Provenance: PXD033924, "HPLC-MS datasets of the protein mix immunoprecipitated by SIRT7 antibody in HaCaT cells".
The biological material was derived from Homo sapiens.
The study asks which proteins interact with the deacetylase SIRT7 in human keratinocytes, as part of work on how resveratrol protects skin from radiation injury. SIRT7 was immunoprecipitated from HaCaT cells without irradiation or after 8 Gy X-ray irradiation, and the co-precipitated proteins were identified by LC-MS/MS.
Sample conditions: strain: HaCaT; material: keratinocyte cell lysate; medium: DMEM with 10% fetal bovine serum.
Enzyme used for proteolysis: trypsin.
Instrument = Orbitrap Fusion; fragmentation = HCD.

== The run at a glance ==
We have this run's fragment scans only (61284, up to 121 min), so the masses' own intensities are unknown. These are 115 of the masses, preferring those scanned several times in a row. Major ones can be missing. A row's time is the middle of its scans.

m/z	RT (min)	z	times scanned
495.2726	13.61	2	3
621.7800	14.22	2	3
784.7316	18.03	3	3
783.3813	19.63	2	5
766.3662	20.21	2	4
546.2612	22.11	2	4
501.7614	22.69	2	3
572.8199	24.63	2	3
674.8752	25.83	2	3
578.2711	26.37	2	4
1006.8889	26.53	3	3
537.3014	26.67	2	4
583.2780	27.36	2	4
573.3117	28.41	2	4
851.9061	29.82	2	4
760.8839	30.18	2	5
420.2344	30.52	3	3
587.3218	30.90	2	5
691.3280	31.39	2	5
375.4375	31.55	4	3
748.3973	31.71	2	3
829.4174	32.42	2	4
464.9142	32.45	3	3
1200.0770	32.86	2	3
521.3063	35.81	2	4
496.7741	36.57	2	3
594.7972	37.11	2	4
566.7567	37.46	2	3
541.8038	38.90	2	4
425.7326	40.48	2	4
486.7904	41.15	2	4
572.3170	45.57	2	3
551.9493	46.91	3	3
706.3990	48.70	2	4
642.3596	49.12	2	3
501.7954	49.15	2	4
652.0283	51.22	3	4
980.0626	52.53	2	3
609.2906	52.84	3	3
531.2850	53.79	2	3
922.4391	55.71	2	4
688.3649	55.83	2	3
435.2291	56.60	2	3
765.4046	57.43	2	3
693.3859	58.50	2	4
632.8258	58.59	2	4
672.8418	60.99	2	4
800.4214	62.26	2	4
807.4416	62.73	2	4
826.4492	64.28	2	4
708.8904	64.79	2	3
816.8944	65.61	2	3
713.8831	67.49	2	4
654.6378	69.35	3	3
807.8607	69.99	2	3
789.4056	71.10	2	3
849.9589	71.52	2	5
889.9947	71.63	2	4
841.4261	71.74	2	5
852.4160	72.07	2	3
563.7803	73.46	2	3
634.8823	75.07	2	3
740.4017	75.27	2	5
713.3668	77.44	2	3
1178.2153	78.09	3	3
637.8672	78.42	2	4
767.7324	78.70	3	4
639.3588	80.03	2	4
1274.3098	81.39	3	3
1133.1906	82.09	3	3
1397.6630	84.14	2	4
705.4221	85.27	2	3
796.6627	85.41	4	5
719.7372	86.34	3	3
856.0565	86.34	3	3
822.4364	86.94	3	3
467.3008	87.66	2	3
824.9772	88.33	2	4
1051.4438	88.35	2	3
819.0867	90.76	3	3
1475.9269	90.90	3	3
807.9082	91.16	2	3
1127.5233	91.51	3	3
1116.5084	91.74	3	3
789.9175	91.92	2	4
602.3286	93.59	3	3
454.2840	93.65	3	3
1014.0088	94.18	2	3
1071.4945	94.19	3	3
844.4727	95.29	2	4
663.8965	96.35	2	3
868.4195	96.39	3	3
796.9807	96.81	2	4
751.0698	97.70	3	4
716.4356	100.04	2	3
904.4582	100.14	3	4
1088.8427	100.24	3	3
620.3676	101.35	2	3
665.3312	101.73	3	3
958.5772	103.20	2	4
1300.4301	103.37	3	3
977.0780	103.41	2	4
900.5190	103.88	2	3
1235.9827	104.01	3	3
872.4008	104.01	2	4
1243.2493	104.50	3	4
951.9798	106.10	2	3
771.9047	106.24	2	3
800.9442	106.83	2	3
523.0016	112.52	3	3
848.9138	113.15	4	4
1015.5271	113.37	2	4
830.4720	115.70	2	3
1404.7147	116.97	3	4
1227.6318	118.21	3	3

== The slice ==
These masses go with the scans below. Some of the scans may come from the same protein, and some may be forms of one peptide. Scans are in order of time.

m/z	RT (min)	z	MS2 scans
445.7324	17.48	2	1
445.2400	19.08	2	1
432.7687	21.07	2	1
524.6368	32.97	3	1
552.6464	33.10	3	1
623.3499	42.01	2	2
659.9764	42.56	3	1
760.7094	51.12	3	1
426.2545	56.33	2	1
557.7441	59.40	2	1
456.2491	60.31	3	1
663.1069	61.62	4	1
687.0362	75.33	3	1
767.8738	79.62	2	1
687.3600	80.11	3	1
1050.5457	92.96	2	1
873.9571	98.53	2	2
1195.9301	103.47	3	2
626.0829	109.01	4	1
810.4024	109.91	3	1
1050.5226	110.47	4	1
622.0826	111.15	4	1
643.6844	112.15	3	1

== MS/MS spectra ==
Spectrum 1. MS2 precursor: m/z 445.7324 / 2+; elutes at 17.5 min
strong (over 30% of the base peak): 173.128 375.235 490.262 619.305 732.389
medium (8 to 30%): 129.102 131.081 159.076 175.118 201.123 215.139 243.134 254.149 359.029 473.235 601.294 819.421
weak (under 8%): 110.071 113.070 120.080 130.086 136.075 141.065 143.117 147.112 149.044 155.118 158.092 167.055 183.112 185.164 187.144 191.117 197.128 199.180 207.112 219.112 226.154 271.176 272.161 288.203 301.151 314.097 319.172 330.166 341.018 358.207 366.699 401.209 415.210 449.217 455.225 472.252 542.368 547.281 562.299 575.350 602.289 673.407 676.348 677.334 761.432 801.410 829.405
Peak labels: y1 at 175.118, y2 at 288.203, y3 at 375.235, y4 at 490.262, y5 at 619.305, y6 at 732.389, y6++ at 366.699, y7 at 819.421, b2 at 159.076, b3 at 272.161, y1-NH3 at 158.092, y2-NH3 at 271.176, y3-NH3 at 358.207, y4-H2O at 472.252, y4-NH3 at 473.235, y5-H2O at 601.294, y5-H2O++ at 301.151, y7-H2O at 801.410, b2-H2O at 141.065, b3-H2O at 254.149, a2 at 131.081, internal SL-CO at 173.128, internal SL-H2O at 183.112, internal SL at 201.123, internal LE-CO at 215.139, internal LE at 243.134, internal SLE at 330.166
Best hit: ASLEN[Deamidated]SLR
Match confidence: 0.99
Protein: Keratin, type I cytoskeletal 18 (KRT18, P05783) (or a close relative)

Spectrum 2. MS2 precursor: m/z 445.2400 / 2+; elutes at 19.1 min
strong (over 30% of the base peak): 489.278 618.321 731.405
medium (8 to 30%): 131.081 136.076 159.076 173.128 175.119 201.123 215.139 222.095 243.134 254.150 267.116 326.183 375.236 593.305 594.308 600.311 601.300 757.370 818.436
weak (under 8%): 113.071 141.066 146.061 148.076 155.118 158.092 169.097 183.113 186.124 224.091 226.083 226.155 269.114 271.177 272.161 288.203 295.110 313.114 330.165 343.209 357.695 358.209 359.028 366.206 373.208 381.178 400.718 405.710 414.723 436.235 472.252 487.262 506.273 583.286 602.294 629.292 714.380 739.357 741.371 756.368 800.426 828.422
Compared with scan 1, the neutral mass is about 0.98 Da lighter. Recurring here: scan 1's b2, b3, y1, y2 and y3. Moved by the same mass, divided by the ion's charge: scan 1's y4 to 489.278, y5 to 618.321, y6 to 731.405, y6++ to 366.206, y7 to 818.436.
Peak labels: y1 at 175.119, y2 at 288.203, y3 at 375.236, y4 at 489.278, y5 at 618.321, y6 at 731.405, y6++ at 366.206, y7 at 818.436, b2 at 159.076, b3 at 272.161, y1-NH3 at 158.092, y2-NH3 at 271.177, y3-NH3 at 358.209, y4-NH3 at 472.252, y5-H2O at 600.311, y5-NH3 at 601.300, y6-NH3 at 714.380, y6-NH3++ at 357.695, y7-H2O at 800.426, y7-H2O++ at 400.718, b2-H2O at 141.066, b3-H2O at 254.150, a2 at 131.081, parent-H2O++ at 436.235, internal SL-CO at 173.128, internal SL-H2O at 183.113, internal SL at 201.123, internal LE-CO at 215.139, internal LE at 243.134, internal SLE at 330.165
Best hit: ASLENSLR
Match confidence: 0.99
Protein: Keratin, type I cytoskeletal 18 (KRT18, P05783) (or a close relative)
Probably co-isolated: MYSYPAR (2+), giving b2 at 295.110, y3 at 343.209, y4 at 506.273, y5 at 593.305, y6 at 756.368

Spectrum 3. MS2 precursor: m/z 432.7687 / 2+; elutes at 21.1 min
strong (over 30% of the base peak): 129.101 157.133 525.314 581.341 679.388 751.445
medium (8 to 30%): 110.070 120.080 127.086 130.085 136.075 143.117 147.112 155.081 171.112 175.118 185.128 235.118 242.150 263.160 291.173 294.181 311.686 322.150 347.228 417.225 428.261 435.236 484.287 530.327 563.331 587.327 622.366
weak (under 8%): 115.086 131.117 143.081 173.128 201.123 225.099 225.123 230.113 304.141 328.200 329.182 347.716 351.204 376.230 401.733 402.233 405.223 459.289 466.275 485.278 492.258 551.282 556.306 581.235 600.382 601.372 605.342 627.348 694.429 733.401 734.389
Peak labels: y1 at 147.112, y3 at 347.228, y4 at 484.287, y5 at 581.341, y5++ at 291.173, y6 at 694.429, y6++ at 347.716, y7 at 751.445, y7++ at 376.230, b2 at 171.112, b6 at 605.342, y1-H2O at 129.101, y1-NH3 at 130.085, y4-H2O at 466.275, y5-H2O at 563.331, b6-H2O at 587.327, a2 at 143.117, internal PHS-H2O at 304.141, internal PHS at 322.150, internal GLPH at 405.223, internal LPHS at 435.236, Imm-H at 110.070
Best hit: IGLPHSIK
Match confidence: 0.99
Protein: RNA-binding protein 39 (RBM39, Q14498)

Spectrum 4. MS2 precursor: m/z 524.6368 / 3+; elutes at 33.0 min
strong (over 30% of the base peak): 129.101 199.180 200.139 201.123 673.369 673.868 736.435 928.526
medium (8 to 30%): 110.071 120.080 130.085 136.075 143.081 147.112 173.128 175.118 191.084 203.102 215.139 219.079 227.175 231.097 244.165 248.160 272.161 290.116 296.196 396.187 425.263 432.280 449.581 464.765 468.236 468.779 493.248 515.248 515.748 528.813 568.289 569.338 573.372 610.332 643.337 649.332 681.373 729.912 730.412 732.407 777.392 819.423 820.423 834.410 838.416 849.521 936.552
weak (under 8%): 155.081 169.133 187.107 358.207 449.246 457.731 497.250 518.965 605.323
Peak labels: y1 at 147.112, y2 at 248.160, y4 at 432.280, y5 at 569.338, y6 at 732.407, y8 at 928.526, y8++ at 464.765, y9++ at 528.813, y12++ at 673.369, y12+++ at 449.246, y13++ at 729.912, b2 at 227.175, y1-H2O at 129.101, y1-NH3 at 130.085, b3-H2O at 296.196, a2 at 199.180, parent-NH3+++ at 518.965, internal SMA at 290.116, internal PVYH at 497.250, internal PVYHA at 568.289, internal PVYHAI at 681.373, Imm-H at 110.071, Imm-Y at 136.075, y12+++ isotope at 449.581, y13++ isotope at 730.412
Best hit: LLSMAKPVYHAITK
Match confidence: 0.99
Protein: U5 small nuclear ribonucleoprotein 200 kDa helicase (SNRNP200, O75643)
Probably co-isolated: LSIYNALKK (2+), giving b2 at 201.123, y5 at 573.372, y6 at 736.435, y7 at 849.521, y8 at 936.552

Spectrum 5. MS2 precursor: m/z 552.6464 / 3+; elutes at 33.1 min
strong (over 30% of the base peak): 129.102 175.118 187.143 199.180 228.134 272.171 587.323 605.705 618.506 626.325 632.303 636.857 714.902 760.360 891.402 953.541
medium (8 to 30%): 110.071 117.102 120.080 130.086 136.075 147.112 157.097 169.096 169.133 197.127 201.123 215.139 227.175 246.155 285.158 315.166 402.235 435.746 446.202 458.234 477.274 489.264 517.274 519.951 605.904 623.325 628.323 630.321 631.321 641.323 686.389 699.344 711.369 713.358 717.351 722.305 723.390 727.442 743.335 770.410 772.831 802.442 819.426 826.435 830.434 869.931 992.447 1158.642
Peak labels: y1 at 175.118, y2 at 272.171, y8++ at 489.264, y10++ at 587.323, y11++ at 636.857, y12++ at 686.389, y13++ at 714.902, b2 at 228.134, b3 at 285.158, y14-NH3++ at 770.410
Best hit: VQGVVPVPERPPEPR
Match confidence: 0.99
Protein: Rho GTPase-activating protein 32 (ARHGAP32, A7KAX9)

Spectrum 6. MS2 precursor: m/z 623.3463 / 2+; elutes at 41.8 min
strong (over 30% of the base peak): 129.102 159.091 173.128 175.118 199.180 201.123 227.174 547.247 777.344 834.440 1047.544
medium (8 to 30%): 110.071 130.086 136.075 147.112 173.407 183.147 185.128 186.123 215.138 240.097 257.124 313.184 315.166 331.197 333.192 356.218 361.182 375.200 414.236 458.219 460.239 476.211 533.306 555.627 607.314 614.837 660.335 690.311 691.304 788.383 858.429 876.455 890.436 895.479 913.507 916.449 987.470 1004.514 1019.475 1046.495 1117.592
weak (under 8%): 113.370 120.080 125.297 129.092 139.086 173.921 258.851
Peak labels: y1 at 147.112, y2 at 333.192, y4 at 533.306, y7 at 876.455, y8 at 1004.514, y9 at 1117.592, b8 at 913.507, y1-H2O at 129.102, y1-NH3 at 130.086, y7-H2O at 858.429, y8-NH3 at 987.470, b8-H2O at 895.479, parent-NH3++ at 614.837, Imm-W at 159.091
Best hit: KLQEVDSLWK
Match confidence: 0.99
Protein: Nucleolar protein 58 (NOP58, Q9Y2X3)

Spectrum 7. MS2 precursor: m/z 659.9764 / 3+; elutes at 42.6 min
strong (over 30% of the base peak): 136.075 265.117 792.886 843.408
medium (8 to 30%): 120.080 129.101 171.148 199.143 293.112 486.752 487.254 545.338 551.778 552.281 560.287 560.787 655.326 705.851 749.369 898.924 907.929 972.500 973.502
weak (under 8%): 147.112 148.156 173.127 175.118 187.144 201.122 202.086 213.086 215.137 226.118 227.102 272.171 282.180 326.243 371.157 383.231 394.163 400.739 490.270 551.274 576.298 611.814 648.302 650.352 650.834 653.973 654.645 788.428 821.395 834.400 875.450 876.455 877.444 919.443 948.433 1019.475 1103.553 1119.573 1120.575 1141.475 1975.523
Peak labels: y1 at 175.118, y5 at 545.338, y8++ at 490.270, y10++ at 576.298, y11++ at 611.814, y12++ at 655.326, y13++ at 705.851, y14++ at 749.369, y15++ at 792.886, y16++ at 843.408, y17++ at 907.929, b2 at 293.112, b3 at 394.163, y16-H2O++ at 834.400, y17-H2O++ at 898.924, a2 at 265.117, parent-H2O+++ at 653.973, internal SL-CO at 173.127, internal SL at 201.122, Imm-Y at 136.075
Best hit: YETSSTSAGDRYDSLLGR
Match confidence: 0.99
Protein: Protein phosphatase 1 regulatory subunit 12A (PPP1R12A, O14974)

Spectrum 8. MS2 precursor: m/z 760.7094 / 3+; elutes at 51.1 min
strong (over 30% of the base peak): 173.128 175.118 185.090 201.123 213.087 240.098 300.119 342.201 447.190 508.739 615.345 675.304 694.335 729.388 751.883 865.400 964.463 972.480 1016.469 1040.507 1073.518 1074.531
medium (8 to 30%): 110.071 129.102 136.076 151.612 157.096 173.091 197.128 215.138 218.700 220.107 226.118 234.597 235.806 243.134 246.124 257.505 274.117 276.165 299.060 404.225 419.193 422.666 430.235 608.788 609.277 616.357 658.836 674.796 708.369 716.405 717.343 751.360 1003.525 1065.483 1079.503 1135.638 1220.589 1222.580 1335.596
Peak labels: y1 at 175.118, y7 at 865.400, y8 at 964.463, y9 at 1079.503, y10++ at 608.788, y18++ at 1040.507, b2 at 201.123, b12++ at 658.836, b13++ at 708.369, b14++ at 751.883, b18-NH3++ at 1016.469, a2 at 173.128, internal DLI at 342.201, Imm-H at 110.071
Best hit: SIAADHKDLIHDVSFDFHGR
Match confidence: 0.90
Protein: Nucleoporin SEH1 (SEH1L, Q96EE3)
Probably co-isolated: SPDFTNENPLETR (2+), giving y2 at 276.165, b3 at 300.119, b4 at 447.190, y5 at 615.345, y6 at 729.388, y8 at 972.480, y9 at 1073.518, y10 at 1220.589

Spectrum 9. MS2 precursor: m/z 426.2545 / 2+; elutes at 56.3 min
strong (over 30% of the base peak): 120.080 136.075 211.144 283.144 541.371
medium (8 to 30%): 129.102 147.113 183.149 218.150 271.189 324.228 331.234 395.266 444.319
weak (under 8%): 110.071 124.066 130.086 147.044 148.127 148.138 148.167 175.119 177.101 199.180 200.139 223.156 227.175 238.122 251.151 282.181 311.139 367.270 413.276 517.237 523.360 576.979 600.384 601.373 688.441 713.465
Peak labels: y1 at 147.113, y2 at 218.150, y3 at 331.234, y4 at 444.319, y5 at 541.371, y5++ at 271.189, y6 at 688.441, b2 at 311.139, y1-H2O at 129.102, y1-NH3 at 130.086, y2-H2O at 200.139, a2 at 283.144, internal PL-CO at 183.149, internal LL-CO at 199.180, internal PL at 211.144, internal LL at 227.175, internal PLL at 324.228, internal PLLA at 395.266, Imm-F at 120.080, Imm-Y at 136.075
Best hit: YFPLLAK
Match confidence: 0.99
Protein: Small subunit processome component 20 homolog (UTP20, O75691)

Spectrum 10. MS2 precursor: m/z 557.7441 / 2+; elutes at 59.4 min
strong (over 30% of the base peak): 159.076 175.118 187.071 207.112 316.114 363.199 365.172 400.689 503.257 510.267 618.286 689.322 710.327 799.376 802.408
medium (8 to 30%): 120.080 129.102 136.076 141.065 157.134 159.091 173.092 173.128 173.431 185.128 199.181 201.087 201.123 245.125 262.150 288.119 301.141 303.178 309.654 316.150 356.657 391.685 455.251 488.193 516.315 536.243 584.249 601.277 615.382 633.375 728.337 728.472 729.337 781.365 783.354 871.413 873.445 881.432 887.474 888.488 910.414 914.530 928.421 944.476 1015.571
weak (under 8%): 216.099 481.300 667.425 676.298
Peak labels: y1 at 175.118, y2 at 303.178, y6 at 799.376, y7 at 928.421, b2 at 187.071, b3 at 316.114, y6-H2O at 781.365, y7-H2O at 910.414, a2 at 159.076, a3 at 288.119
Best hit: GEETEEHQR
Match confidence: 0.90
Protein: Protein PRR14L (PRR14L, Q5THK1)

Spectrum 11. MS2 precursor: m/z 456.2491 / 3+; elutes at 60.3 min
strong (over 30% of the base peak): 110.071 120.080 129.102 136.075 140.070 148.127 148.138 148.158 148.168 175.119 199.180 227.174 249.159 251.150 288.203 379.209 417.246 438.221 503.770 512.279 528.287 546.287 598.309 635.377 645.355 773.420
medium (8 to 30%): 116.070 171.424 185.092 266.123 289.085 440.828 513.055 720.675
Peak labels: y1 at 175.119, y2 at 288.203, y3 at 417.246, y4 at 546.287, y5 at 645.355, y6 at 773.420, y8++ at 512.279, y8-NH3++ at 503.770, internal LHQ at 379.209, Imm-H at 110.071
Best hit: ETLLHQVEELR
Match confidence: 0.99
Protein: Centrosomal protein of 128 kDa (CEP128, Q6ZU80)

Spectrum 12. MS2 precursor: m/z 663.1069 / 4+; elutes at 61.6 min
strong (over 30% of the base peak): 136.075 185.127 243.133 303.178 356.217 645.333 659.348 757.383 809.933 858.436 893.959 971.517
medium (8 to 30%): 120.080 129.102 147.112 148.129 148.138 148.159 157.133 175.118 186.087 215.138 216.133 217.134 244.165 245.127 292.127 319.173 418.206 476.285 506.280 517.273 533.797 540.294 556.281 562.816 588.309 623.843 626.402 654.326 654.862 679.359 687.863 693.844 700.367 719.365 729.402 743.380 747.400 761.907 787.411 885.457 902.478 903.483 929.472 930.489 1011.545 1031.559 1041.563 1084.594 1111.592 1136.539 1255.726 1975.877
Peak labels: y1 at 147.112, y2 at 244.165, y11++ at 623.843, y12++ at 687.863, y14++ at 809.933, y14+++ at 540.294, y16++ at 902.478, b4 at 476.285, b7 at 747.400, b9 at 903.483, b10 at 1031.559, y1-H2O at 129.102, y12-NH3++ at 679.359, y16-NH3++ at 893.959, b7-H2O at 729.402, b11-NH3 at 1111.592, b13-NH3++ at 693.844, b15-H2O++ at 757.383, internal GAY at 292.127, internal LEI at 356.217, Imm-F at 120.080, Imm-Y at 136.075
Best hit: KALYPSSVGQPFQGAYLEINKNPK
Match confidence: 0.90
Protein: Unconventional myosin-Ib (MYO1B, O43795)

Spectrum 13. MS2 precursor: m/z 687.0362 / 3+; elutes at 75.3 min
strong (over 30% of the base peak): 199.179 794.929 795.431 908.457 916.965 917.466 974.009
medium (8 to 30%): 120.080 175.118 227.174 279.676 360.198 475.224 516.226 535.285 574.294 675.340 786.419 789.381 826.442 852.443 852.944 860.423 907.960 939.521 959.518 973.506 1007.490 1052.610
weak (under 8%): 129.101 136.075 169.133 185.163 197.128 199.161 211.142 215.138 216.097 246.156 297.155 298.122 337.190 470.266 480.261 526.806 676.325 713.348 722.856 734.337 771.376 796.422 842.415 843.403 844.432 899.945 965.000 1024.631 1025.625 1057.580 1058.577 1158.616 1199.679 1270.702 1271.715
Peak labels: y1 at 175.118, y2 at 246.156, y3 at 360.198, y4 at 475.224, y5 at 574.294, y6 at 675.340, y7 at 789.381, y8 at 860.423, y9 at 1007.490, y14++ at 794.929, y15++ at 852.443, y16++ at 916.965, y17++ at 973.506, b2 at 227.174, b8 at 939.521, b8++ at 470.266, b9 at 1052.610, b9++ at 526.806, b10 at 1199.679, b11 at 1270.702, y7-H2O at 771.376, y8-H2O at 842.415, y8-NH3 at 843.403, y14-NH3++ at 786.419, y16-H2O++ at 907.960, y16-NH3++ at 908.457, y17-NH3++ at 965.000, a2 at 199.179, internal NT at 216.097, Imm-F at 120.080, y14++ isotope at 795.431, y15++ isotope at 852.944, y16++ isotope at 917.466, y17++ isotope at 974.009, b11 isotope at 1271.715
Best hit: IIEDLRAQIFANTVDNAR
Match confidence: 0.99
Protein: Keratin, type I cytoskeletal 18 (KRT18, P05783) (or a close relative)

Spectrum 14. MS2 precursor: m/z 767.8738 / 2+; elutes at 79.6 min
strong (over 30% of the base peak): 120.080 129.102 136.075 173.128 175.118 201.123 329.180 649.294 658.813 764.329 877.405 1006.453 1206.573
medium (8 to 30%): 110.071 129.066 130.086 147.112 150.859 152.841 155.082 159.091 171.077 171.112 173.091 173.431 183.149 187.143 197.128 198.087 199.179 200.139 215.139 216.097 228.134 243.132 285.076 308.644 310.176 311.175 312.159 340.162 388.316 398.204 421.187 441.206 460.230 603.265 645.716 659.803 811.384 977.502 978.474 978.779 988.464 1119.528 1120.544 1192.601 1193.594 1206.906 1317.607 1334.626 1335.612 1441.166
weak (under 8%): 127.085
Peak labels: y1 at 175.118, y3 at 421.187, y5 at 649.294, y6 at 764.329, y7 at 877.405, y8 at 1006.453, y9 at 1119.528, y10 at 1206.573, y11 at 1334.626, b2 at 201.123, b3 at 329.180, y11-NH3 at 1317.607, y11-H2O++ at 658.813, b3-H2O at 311.175, b3-NH3 at 312.159, b4-H2O at 398.204, a2 at 173.128, internal QS-H2O at 198.087, internal VQ-CO at 200.139, internal LE-CO at 215.139, internal QS at 216.097, internal VQ at 228.134, internal LE at 243.132
Best hit: TVQSLEIDLDS[Formyl]MR
Match confidence: 0.85
Protein: Keratin, type I cytoskeletal 18 (KRT18, P05783) (or a close relative)

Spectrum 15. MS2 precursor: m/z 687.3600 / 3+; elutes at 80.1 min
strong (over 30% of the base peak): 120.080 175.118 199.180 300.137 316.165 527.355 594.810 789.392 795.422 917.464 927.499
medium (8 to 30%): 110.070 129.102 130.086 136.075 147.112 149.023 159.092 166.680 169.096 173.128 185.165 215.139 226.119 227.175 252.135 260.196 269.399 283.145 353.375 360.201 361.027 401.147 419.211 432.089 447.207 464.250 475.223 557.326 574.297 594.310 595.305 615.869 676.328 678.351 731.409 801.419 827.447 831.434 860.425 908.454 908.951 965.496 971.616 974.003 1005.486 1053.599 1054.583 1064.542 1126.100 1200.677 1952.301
Compared with scan 13, this peptide measures about 0.97 Da heavier. The peaks in common include scan 13's b2, y1, y3, y4, y5, y7 and y8. Shifted by that mass, divided by the ion's charge: scan 13's b9 to 1053.599, b10 to 1200.677, y14++ to 795.422, y16++ to 917.464, y17++ to 974.003.
Peak labels: y1 at 175.118, y3 at 360.201, y4 at 475.223, y5 at 574.297, y7 at 789.392, y8 at 860.425, y14++ at 795.422, y16++ at 917.464, y17++ at 974.003, b2 at 227.175, b9 at 1053.599, b10 at 1200.677, y16-H2O++ at 908.454, y16-NH3++ at 908.951, y17-NH3++ at 965.496, a2 at 199.180, Imm-F at 120.080
Best hit: IIEDLRAQ[Deamidated]IFANTVDNAR
Match confidence: 0.85
Protein: Keratin, type I cytoskeletal 18 (KRT18, P05783) (or a close relative)

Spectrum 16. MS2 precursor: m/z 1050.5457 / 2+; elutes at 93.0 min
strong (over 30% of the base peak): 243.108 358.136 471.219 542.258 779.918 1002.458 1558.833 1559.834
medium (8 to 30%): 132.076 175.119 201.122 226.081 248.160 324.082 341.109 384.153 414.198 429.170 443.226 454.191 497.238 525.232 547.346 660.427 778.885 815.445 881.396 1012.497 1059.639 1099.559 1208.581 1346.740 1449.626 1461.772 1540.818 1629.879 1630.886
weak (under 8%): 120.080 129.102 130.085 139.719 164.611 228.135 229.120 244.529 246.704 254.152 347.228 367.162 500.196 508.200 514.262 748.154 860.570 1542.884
Peak labels: y1 at 175.119, y12 at 1558.833, y12++ at 779.918, y13 at 1629.879, y13++ at 815.445, b4 at 471.219, b5 at 542.258, y12-H2O at 1540.818, b2-H2O at 226.081, b4-NH3 at 454.191, b5-NH3 at 525.232, a4 at 443.226, a5 at 514.262, Imm-F at 120.080, y12 isotope at 1559.834, y13 isotope at 1630.886
Best hit: ENINAFPQEIRQDLEKR
Match confidence: 0.55
Protein: Cysteine-rich DPF motif domain-containing protein 1 (CDPF1, Q6NVV7), if the peptide is right

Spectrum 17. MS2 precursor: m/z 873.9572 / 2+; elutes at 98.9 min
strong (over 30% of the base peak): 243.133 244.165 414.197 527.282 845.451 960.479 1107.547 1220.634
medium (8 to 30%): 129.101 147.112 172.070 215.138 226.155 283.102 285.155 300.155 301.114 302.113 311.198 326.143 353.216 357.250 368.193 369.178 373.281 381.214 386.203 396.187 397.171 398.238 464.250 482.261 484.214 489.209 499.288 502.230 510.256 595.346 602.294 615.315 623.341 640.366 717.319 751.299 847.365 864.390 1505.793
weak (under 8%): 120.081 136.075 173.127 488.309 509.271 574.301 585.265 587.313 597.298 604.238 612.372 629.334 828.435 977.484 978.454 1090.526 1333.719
Peak labels: y1 at 147.112, y2 at 244.165, y3 at 357.250, y7 at 845.451, y8 at 960.479, y9 at 1107.547, y10 at 1220.634, y11 at 1333.719, b2 at 243.133, b3 at 300.155, b4 at 414.197, b5 at 527.282, b6 at 640.366, y1-H2O at 129.101, y2-H2O at 226.155, y7-NH3 at 828.435, y9-NH3 at 1090.526, b4-H2O at 396.187, b4-NH3 at 397.171, b5-H2O at 509.271, b5-NH3 at 510.256, b6-NH3 at 623.341, a2 at 215.138, a4 at 386.203, a5 at 499.288, a6 at 612.372, internal GN at 172.070, internal EGN-H2O at 283.102, internal GNL at 285.155, internal EGN at 301.114, internal PNN at 326.143, internal GNLI at 398.238, internal PNNY at 489.209, internal PNNYL at 602.294, Imm-F at 120.081, Imm-Y at 136.075
Best hit: IEGNLIFDPNNYLPK
Match confidence: 0.99
Protein: Apolipoprotein B-100 (APOB, P04114)

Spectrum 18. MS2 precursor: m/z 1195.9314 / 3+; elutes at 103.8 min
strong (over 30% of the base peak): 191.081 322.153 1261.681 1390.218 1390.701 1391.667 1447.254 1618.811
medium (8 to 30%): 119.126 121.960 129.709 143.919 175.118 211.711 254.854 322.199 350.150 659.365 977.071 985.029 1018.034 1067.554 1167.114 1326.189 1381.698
Peak labels: y1 at 175.118, y12++ at 659.365, y19++ at 1018.034, y20++ at 1067.554, y24++ at 1261.681, y25++ at 1326.189, y26++ at 1390.701, y27++ at 1447.254, y30++ at 1618.811, b2 at 350.150, y26-H2O++ at 1381.698, a2 at 322.153
Best hit: YWSQQIEESTTVVTTQ[Deamidated]SAEVGAAETTLTELRR
Match confidence: 0.30
Protein: Keratin, type I cytoskeletal 18 (KRT18, P05783) (or a close relative), if the peptide is right

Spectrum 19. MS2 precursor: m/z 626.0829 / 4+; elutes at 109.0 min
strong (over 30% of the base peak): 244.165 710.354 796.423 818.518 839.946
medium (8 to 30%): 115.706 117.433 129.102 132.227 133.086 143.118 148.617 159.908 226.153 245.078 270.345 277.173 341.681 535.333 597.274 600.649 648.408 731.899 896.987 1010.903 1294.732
Peak labels: y2 at 244.165, y4 at 535.333, y5 at 648.408, y7 at 818.518, y13++ at 731.899, y14++ at 796.423, y15++ at 839.946, b5 at 597.274, b6 at 710.354, y1-H2O at 129.102, y2-H2O at 226.153, internal DE at 245.078
Best hit: M[Oxidation]KGYTLLSEGIDEMVGIIYKPK
Match confidence: 0.90
Protein: U5 small nuclear ribonucleoprotein 200 kDa helicase (SNRNP200, O75643)

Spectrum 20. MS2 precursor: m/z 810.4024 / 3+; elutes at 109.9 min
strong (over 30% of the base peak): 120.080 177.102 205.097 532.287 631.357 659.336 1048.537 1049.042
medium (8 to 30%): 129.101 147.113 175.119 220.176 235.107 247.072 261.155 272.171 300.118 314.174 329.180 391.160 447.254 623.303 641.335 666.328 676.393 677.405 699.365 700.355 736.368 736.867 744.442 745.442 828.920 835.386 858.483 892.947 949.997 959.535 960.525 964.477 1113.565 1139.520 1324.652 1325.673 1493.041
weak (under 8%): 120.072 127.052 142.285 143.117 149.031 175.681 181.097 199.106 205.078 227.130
Peak labels: y1 at 147.113, y2 at 261.155, y4 at 447.254, y6 at 659.336, y10 at 1139.520, y12 at 1324.652, y13++ at 736.368, y16++ at 892.947, y19++ at 1048.537, y19+++ at 699.365, b2 at 205.097, y1-H2O at 129.101, a2 at 177.102, internal PT-H2O at 181.097, internal PT at 199.106, internal PDS at 300.118, Imm-F at 120.080, y13++ isotope at 736.867, y19++ isotope at 1049.042
Best hit: GFEPTLEALFGKQ[Deamidated]GFFPDSVNK
Match confidence: 0.85
Protein: Apolipoprotein B-100 (APOB, P04114)

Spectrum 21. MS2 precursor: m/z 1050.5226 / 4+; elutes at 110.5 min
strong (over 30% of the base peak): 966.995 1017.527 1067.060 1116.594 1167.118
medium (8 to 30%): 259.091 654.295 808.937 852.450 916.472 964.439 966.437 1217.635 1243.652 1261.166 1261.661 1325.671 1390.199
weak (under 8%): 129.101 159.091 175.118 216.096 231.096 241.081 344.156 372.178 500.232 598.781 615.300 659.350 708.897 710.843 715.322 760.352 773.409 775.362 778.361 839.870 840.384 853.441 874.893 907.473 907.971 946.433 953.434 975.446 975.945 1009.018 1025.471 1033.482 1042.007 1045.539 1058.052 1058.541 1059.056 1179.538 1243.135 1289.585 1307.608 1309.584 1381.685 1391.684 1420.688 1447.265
Peak labels: y1 at 175.118, y12++ at 659.350, y13++ at 708.897, y14++ at 773.409, y15++ at 808.937, y16++ at 852.450, y17++ at 916.472, y18++ at 966.995, y19++ at 1017.527, y20++ at 1067.060, y21++ at 1116.594, y22++ at 1167.118, y23++ at 1217.635, y24++ at 1261.166, y25++ at 1325.671, y26++ at 1390.199, b2 at 259.091, b3 at 372.178, b5 at 615.300, b6 at 778.361, b7 at 964.439, b9 at 1179.538, b10 at 1307.608, b10++ at 654.295, b11 at 1420.688, b11++ at 710.843, b12++ at 775.362, b13++ at 839.870, y11-NH3 at 1243.652, y17-H2O++ at 907.473, y17-NH3++ at 907.971, y19-NH3++ at 1009.018, y20-H2O++ at 1058.052, y20-NH3++ at 1058.541, y26-NH3++ at 1381.685, b2-H2O at 241.081, b6-H2O at 760.352, b7-H2O at 946.433, b8-H2O at 1033.482, b10-H2O at 1289.585, b14-NH3++ at 874.893, b16-H2O++ at 975.446, b16-NH3++ at 975.945, b17-NH3++ at 1025.471, a2 at 231.096, internal SQ at 216.096, internal SQQ at 344.156, internal QIEE at 500.232, Imm-W at 159.091, y24++ isotope at 1261.661
Best hit: EELDKYWSQQIEESTTVVTTQSAEVGAAETTLTELRR
Match confidence: 0.99
Protein: Keratin, type I cytoskeletal 18 (KRT18, P05783) (or a close relative)

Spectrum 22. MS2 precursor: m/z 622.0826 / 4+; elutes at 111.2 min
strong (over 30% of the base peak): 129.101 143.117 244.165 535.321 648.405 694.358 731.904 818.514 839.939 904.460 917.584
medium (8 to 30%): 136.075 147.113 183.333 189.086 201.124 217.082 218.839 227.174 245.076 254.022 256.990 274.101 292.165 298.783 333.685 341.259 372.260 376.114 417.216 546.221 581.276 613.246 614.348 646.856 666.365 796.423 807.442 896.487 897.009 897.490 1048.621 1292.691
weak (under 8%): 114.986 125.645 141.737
Relative to scan 19, this peptide measures about 16.00 Da lighter. Shared peaks include scan 19's y2, y4, y5, y7, y13++, y14++ and y15++. Shifted by that mass: that scan's b5 to 581.276, b6 to 694.358.
Peak labels: y1 at 147.113, y2 at 244.165, y3 at 372.260, y4 at 535.321, y5 at 648.405, y7 at 818.514, y8 at 917.584, y9 at 1048.621, y11 at 1292.691, y13++ at 731.904, y14++ at 796.423, y15++ at 839.939, y16++ at 896.487, b5 at 581.276, b6 at 694.358, b7 at 807.442, y1-H2O at 129.101, a6 at 666.365, internal SE-CO at 189.086, internal LS at 201.124, internal SE at 217.082, internal LL at 227.174, internal DE at 245.076, internal SEG at 274.101, internal YK at 292.165, internal DEM at 376.114, Imm-Y at 136.075
Best hit: MKGYTLLSEGIDEMVGIIYKPK
Match confidence: 0.99
Protein: U5 small nuclear ribonucleoprotein 200 kDa helicase (SNRNP200, O75643)

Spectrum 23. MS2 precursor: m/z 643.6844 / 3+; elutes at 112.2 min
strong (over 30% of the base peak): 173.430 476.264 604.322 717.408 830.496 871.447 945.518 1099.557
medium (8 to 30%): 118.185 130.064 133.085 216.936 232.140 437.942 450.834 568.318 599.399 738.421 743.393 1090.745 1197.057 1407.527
Peak labels: y2 at 232.140, y4 at 476.264, y5 at 604.322, y6 at 717.408, y7 at 830.496, y8 at 945.518, b6 at 743.393, b8 at 871.447, b10 at 1099.557
Best hit: GRWTELGALDILQMLGR
Match confidence: 0.99
Protein: U5 small nuclear ribonucleoprotein 200 kDa helicase (SNRNP200, O75643)

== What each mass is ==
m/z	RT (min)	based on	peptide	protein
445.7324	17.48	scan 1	ASLEN[Deamidated]SLR	KRT18 (or a close relative)
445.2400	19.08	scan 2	ASLENSLR	KRT18 (or a close relative)
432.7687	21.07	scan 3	IGLPHSIK	RBM39
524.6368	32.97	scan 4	LLSMAKPVYHAITK	SNRNP200
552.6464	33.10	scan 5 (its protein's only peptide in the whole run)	VQGVVPVPERPPEPR	ARHGAP32 (rests on one peptide)
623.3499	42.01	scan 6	KLQEVDSLWK	NOP58
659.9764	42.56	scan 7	YETSSTSAGDRYDSLLGR	PPP1R12A
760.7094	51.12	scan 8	SIAADHKDLIHDVSFDFHGR	SEH1L
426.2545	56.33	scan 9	YFPLLAK	UTP20
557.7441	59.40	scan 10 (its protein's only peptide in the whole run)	GEETEEHQR	PRR14L (rests on one peptide)
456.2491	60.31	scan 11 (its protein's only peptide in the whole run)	ETLLHQVEELR	CEP128 (rests on one peptide)
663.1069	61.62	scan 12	KALYPSSVGQPFQGAYLEINKNPK	MYO1B
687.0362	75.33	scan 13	IIEDLRAQIFANTVDNAR	KRT18 (or a close relative)
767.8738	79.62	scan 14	TVQSLEIDLDS[Formyl]MR	KRT18 (or a close relative)
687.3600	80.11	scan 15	IIEDLRAQ[Deamidated]IFANTVDNAR	KRT18 (or a close relative)
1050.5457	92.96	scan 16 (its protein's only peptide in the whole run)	ENINAFPQEIRQDLEKR (uncertain)	CDPF1, if the peptide is right (rests on one peptide)
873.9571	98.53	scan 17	IEGNLIFDPNNYLPK	APOB
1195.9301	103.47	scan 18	YWSQQIEESTTVVTTQ[Deamidated]SAEVGAAETTLTELRR (only a guess)	KRT18 (or a close relative), if the peptide is right
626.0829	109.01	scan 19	M[Oxidation]KGYTLLSEGIDEMVGIIYKPK	SNRNP200
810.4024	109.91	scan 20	GFEPTLEALFGKQ[Deamidated]GFFPDSVNK	APOB
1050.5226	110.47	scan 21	EELDKYWSQQIEESTTVVTTQSAEVGAAETTLTELRR	KRT18 (or a close relative)
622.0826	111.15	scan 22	MKGYTLLSEGIDEMVGIIYKPK	SNRNP200
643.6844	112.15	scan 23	GRWTELGALDILQMLGR	SNRNP200

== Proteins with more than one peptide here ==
- Scans 1, 2, 13, 14, 15 and 21: 4 peptides of Keratin, type I cytoskeletal 18 (KRT18, P05783). These scans cover residues 132-149, 265-314 and 318-325 of its 430 residues. Scan 18 may belong here too.
- Scans 4, 19, 22 and 23: 3 peptides of U5 small nuclear ribonucleoprotein 200 kDa helicase (SNRNP200, O75643). These scans cover residues 84-105, 839-855 and 1539-1552 of its 2136 residues.
- Scans 17 and 20: 2 peptides of Apolipoprotein B-100 (APOB, P04114). These scans cover residues 655-669 and 696-717 of its 4563 residues.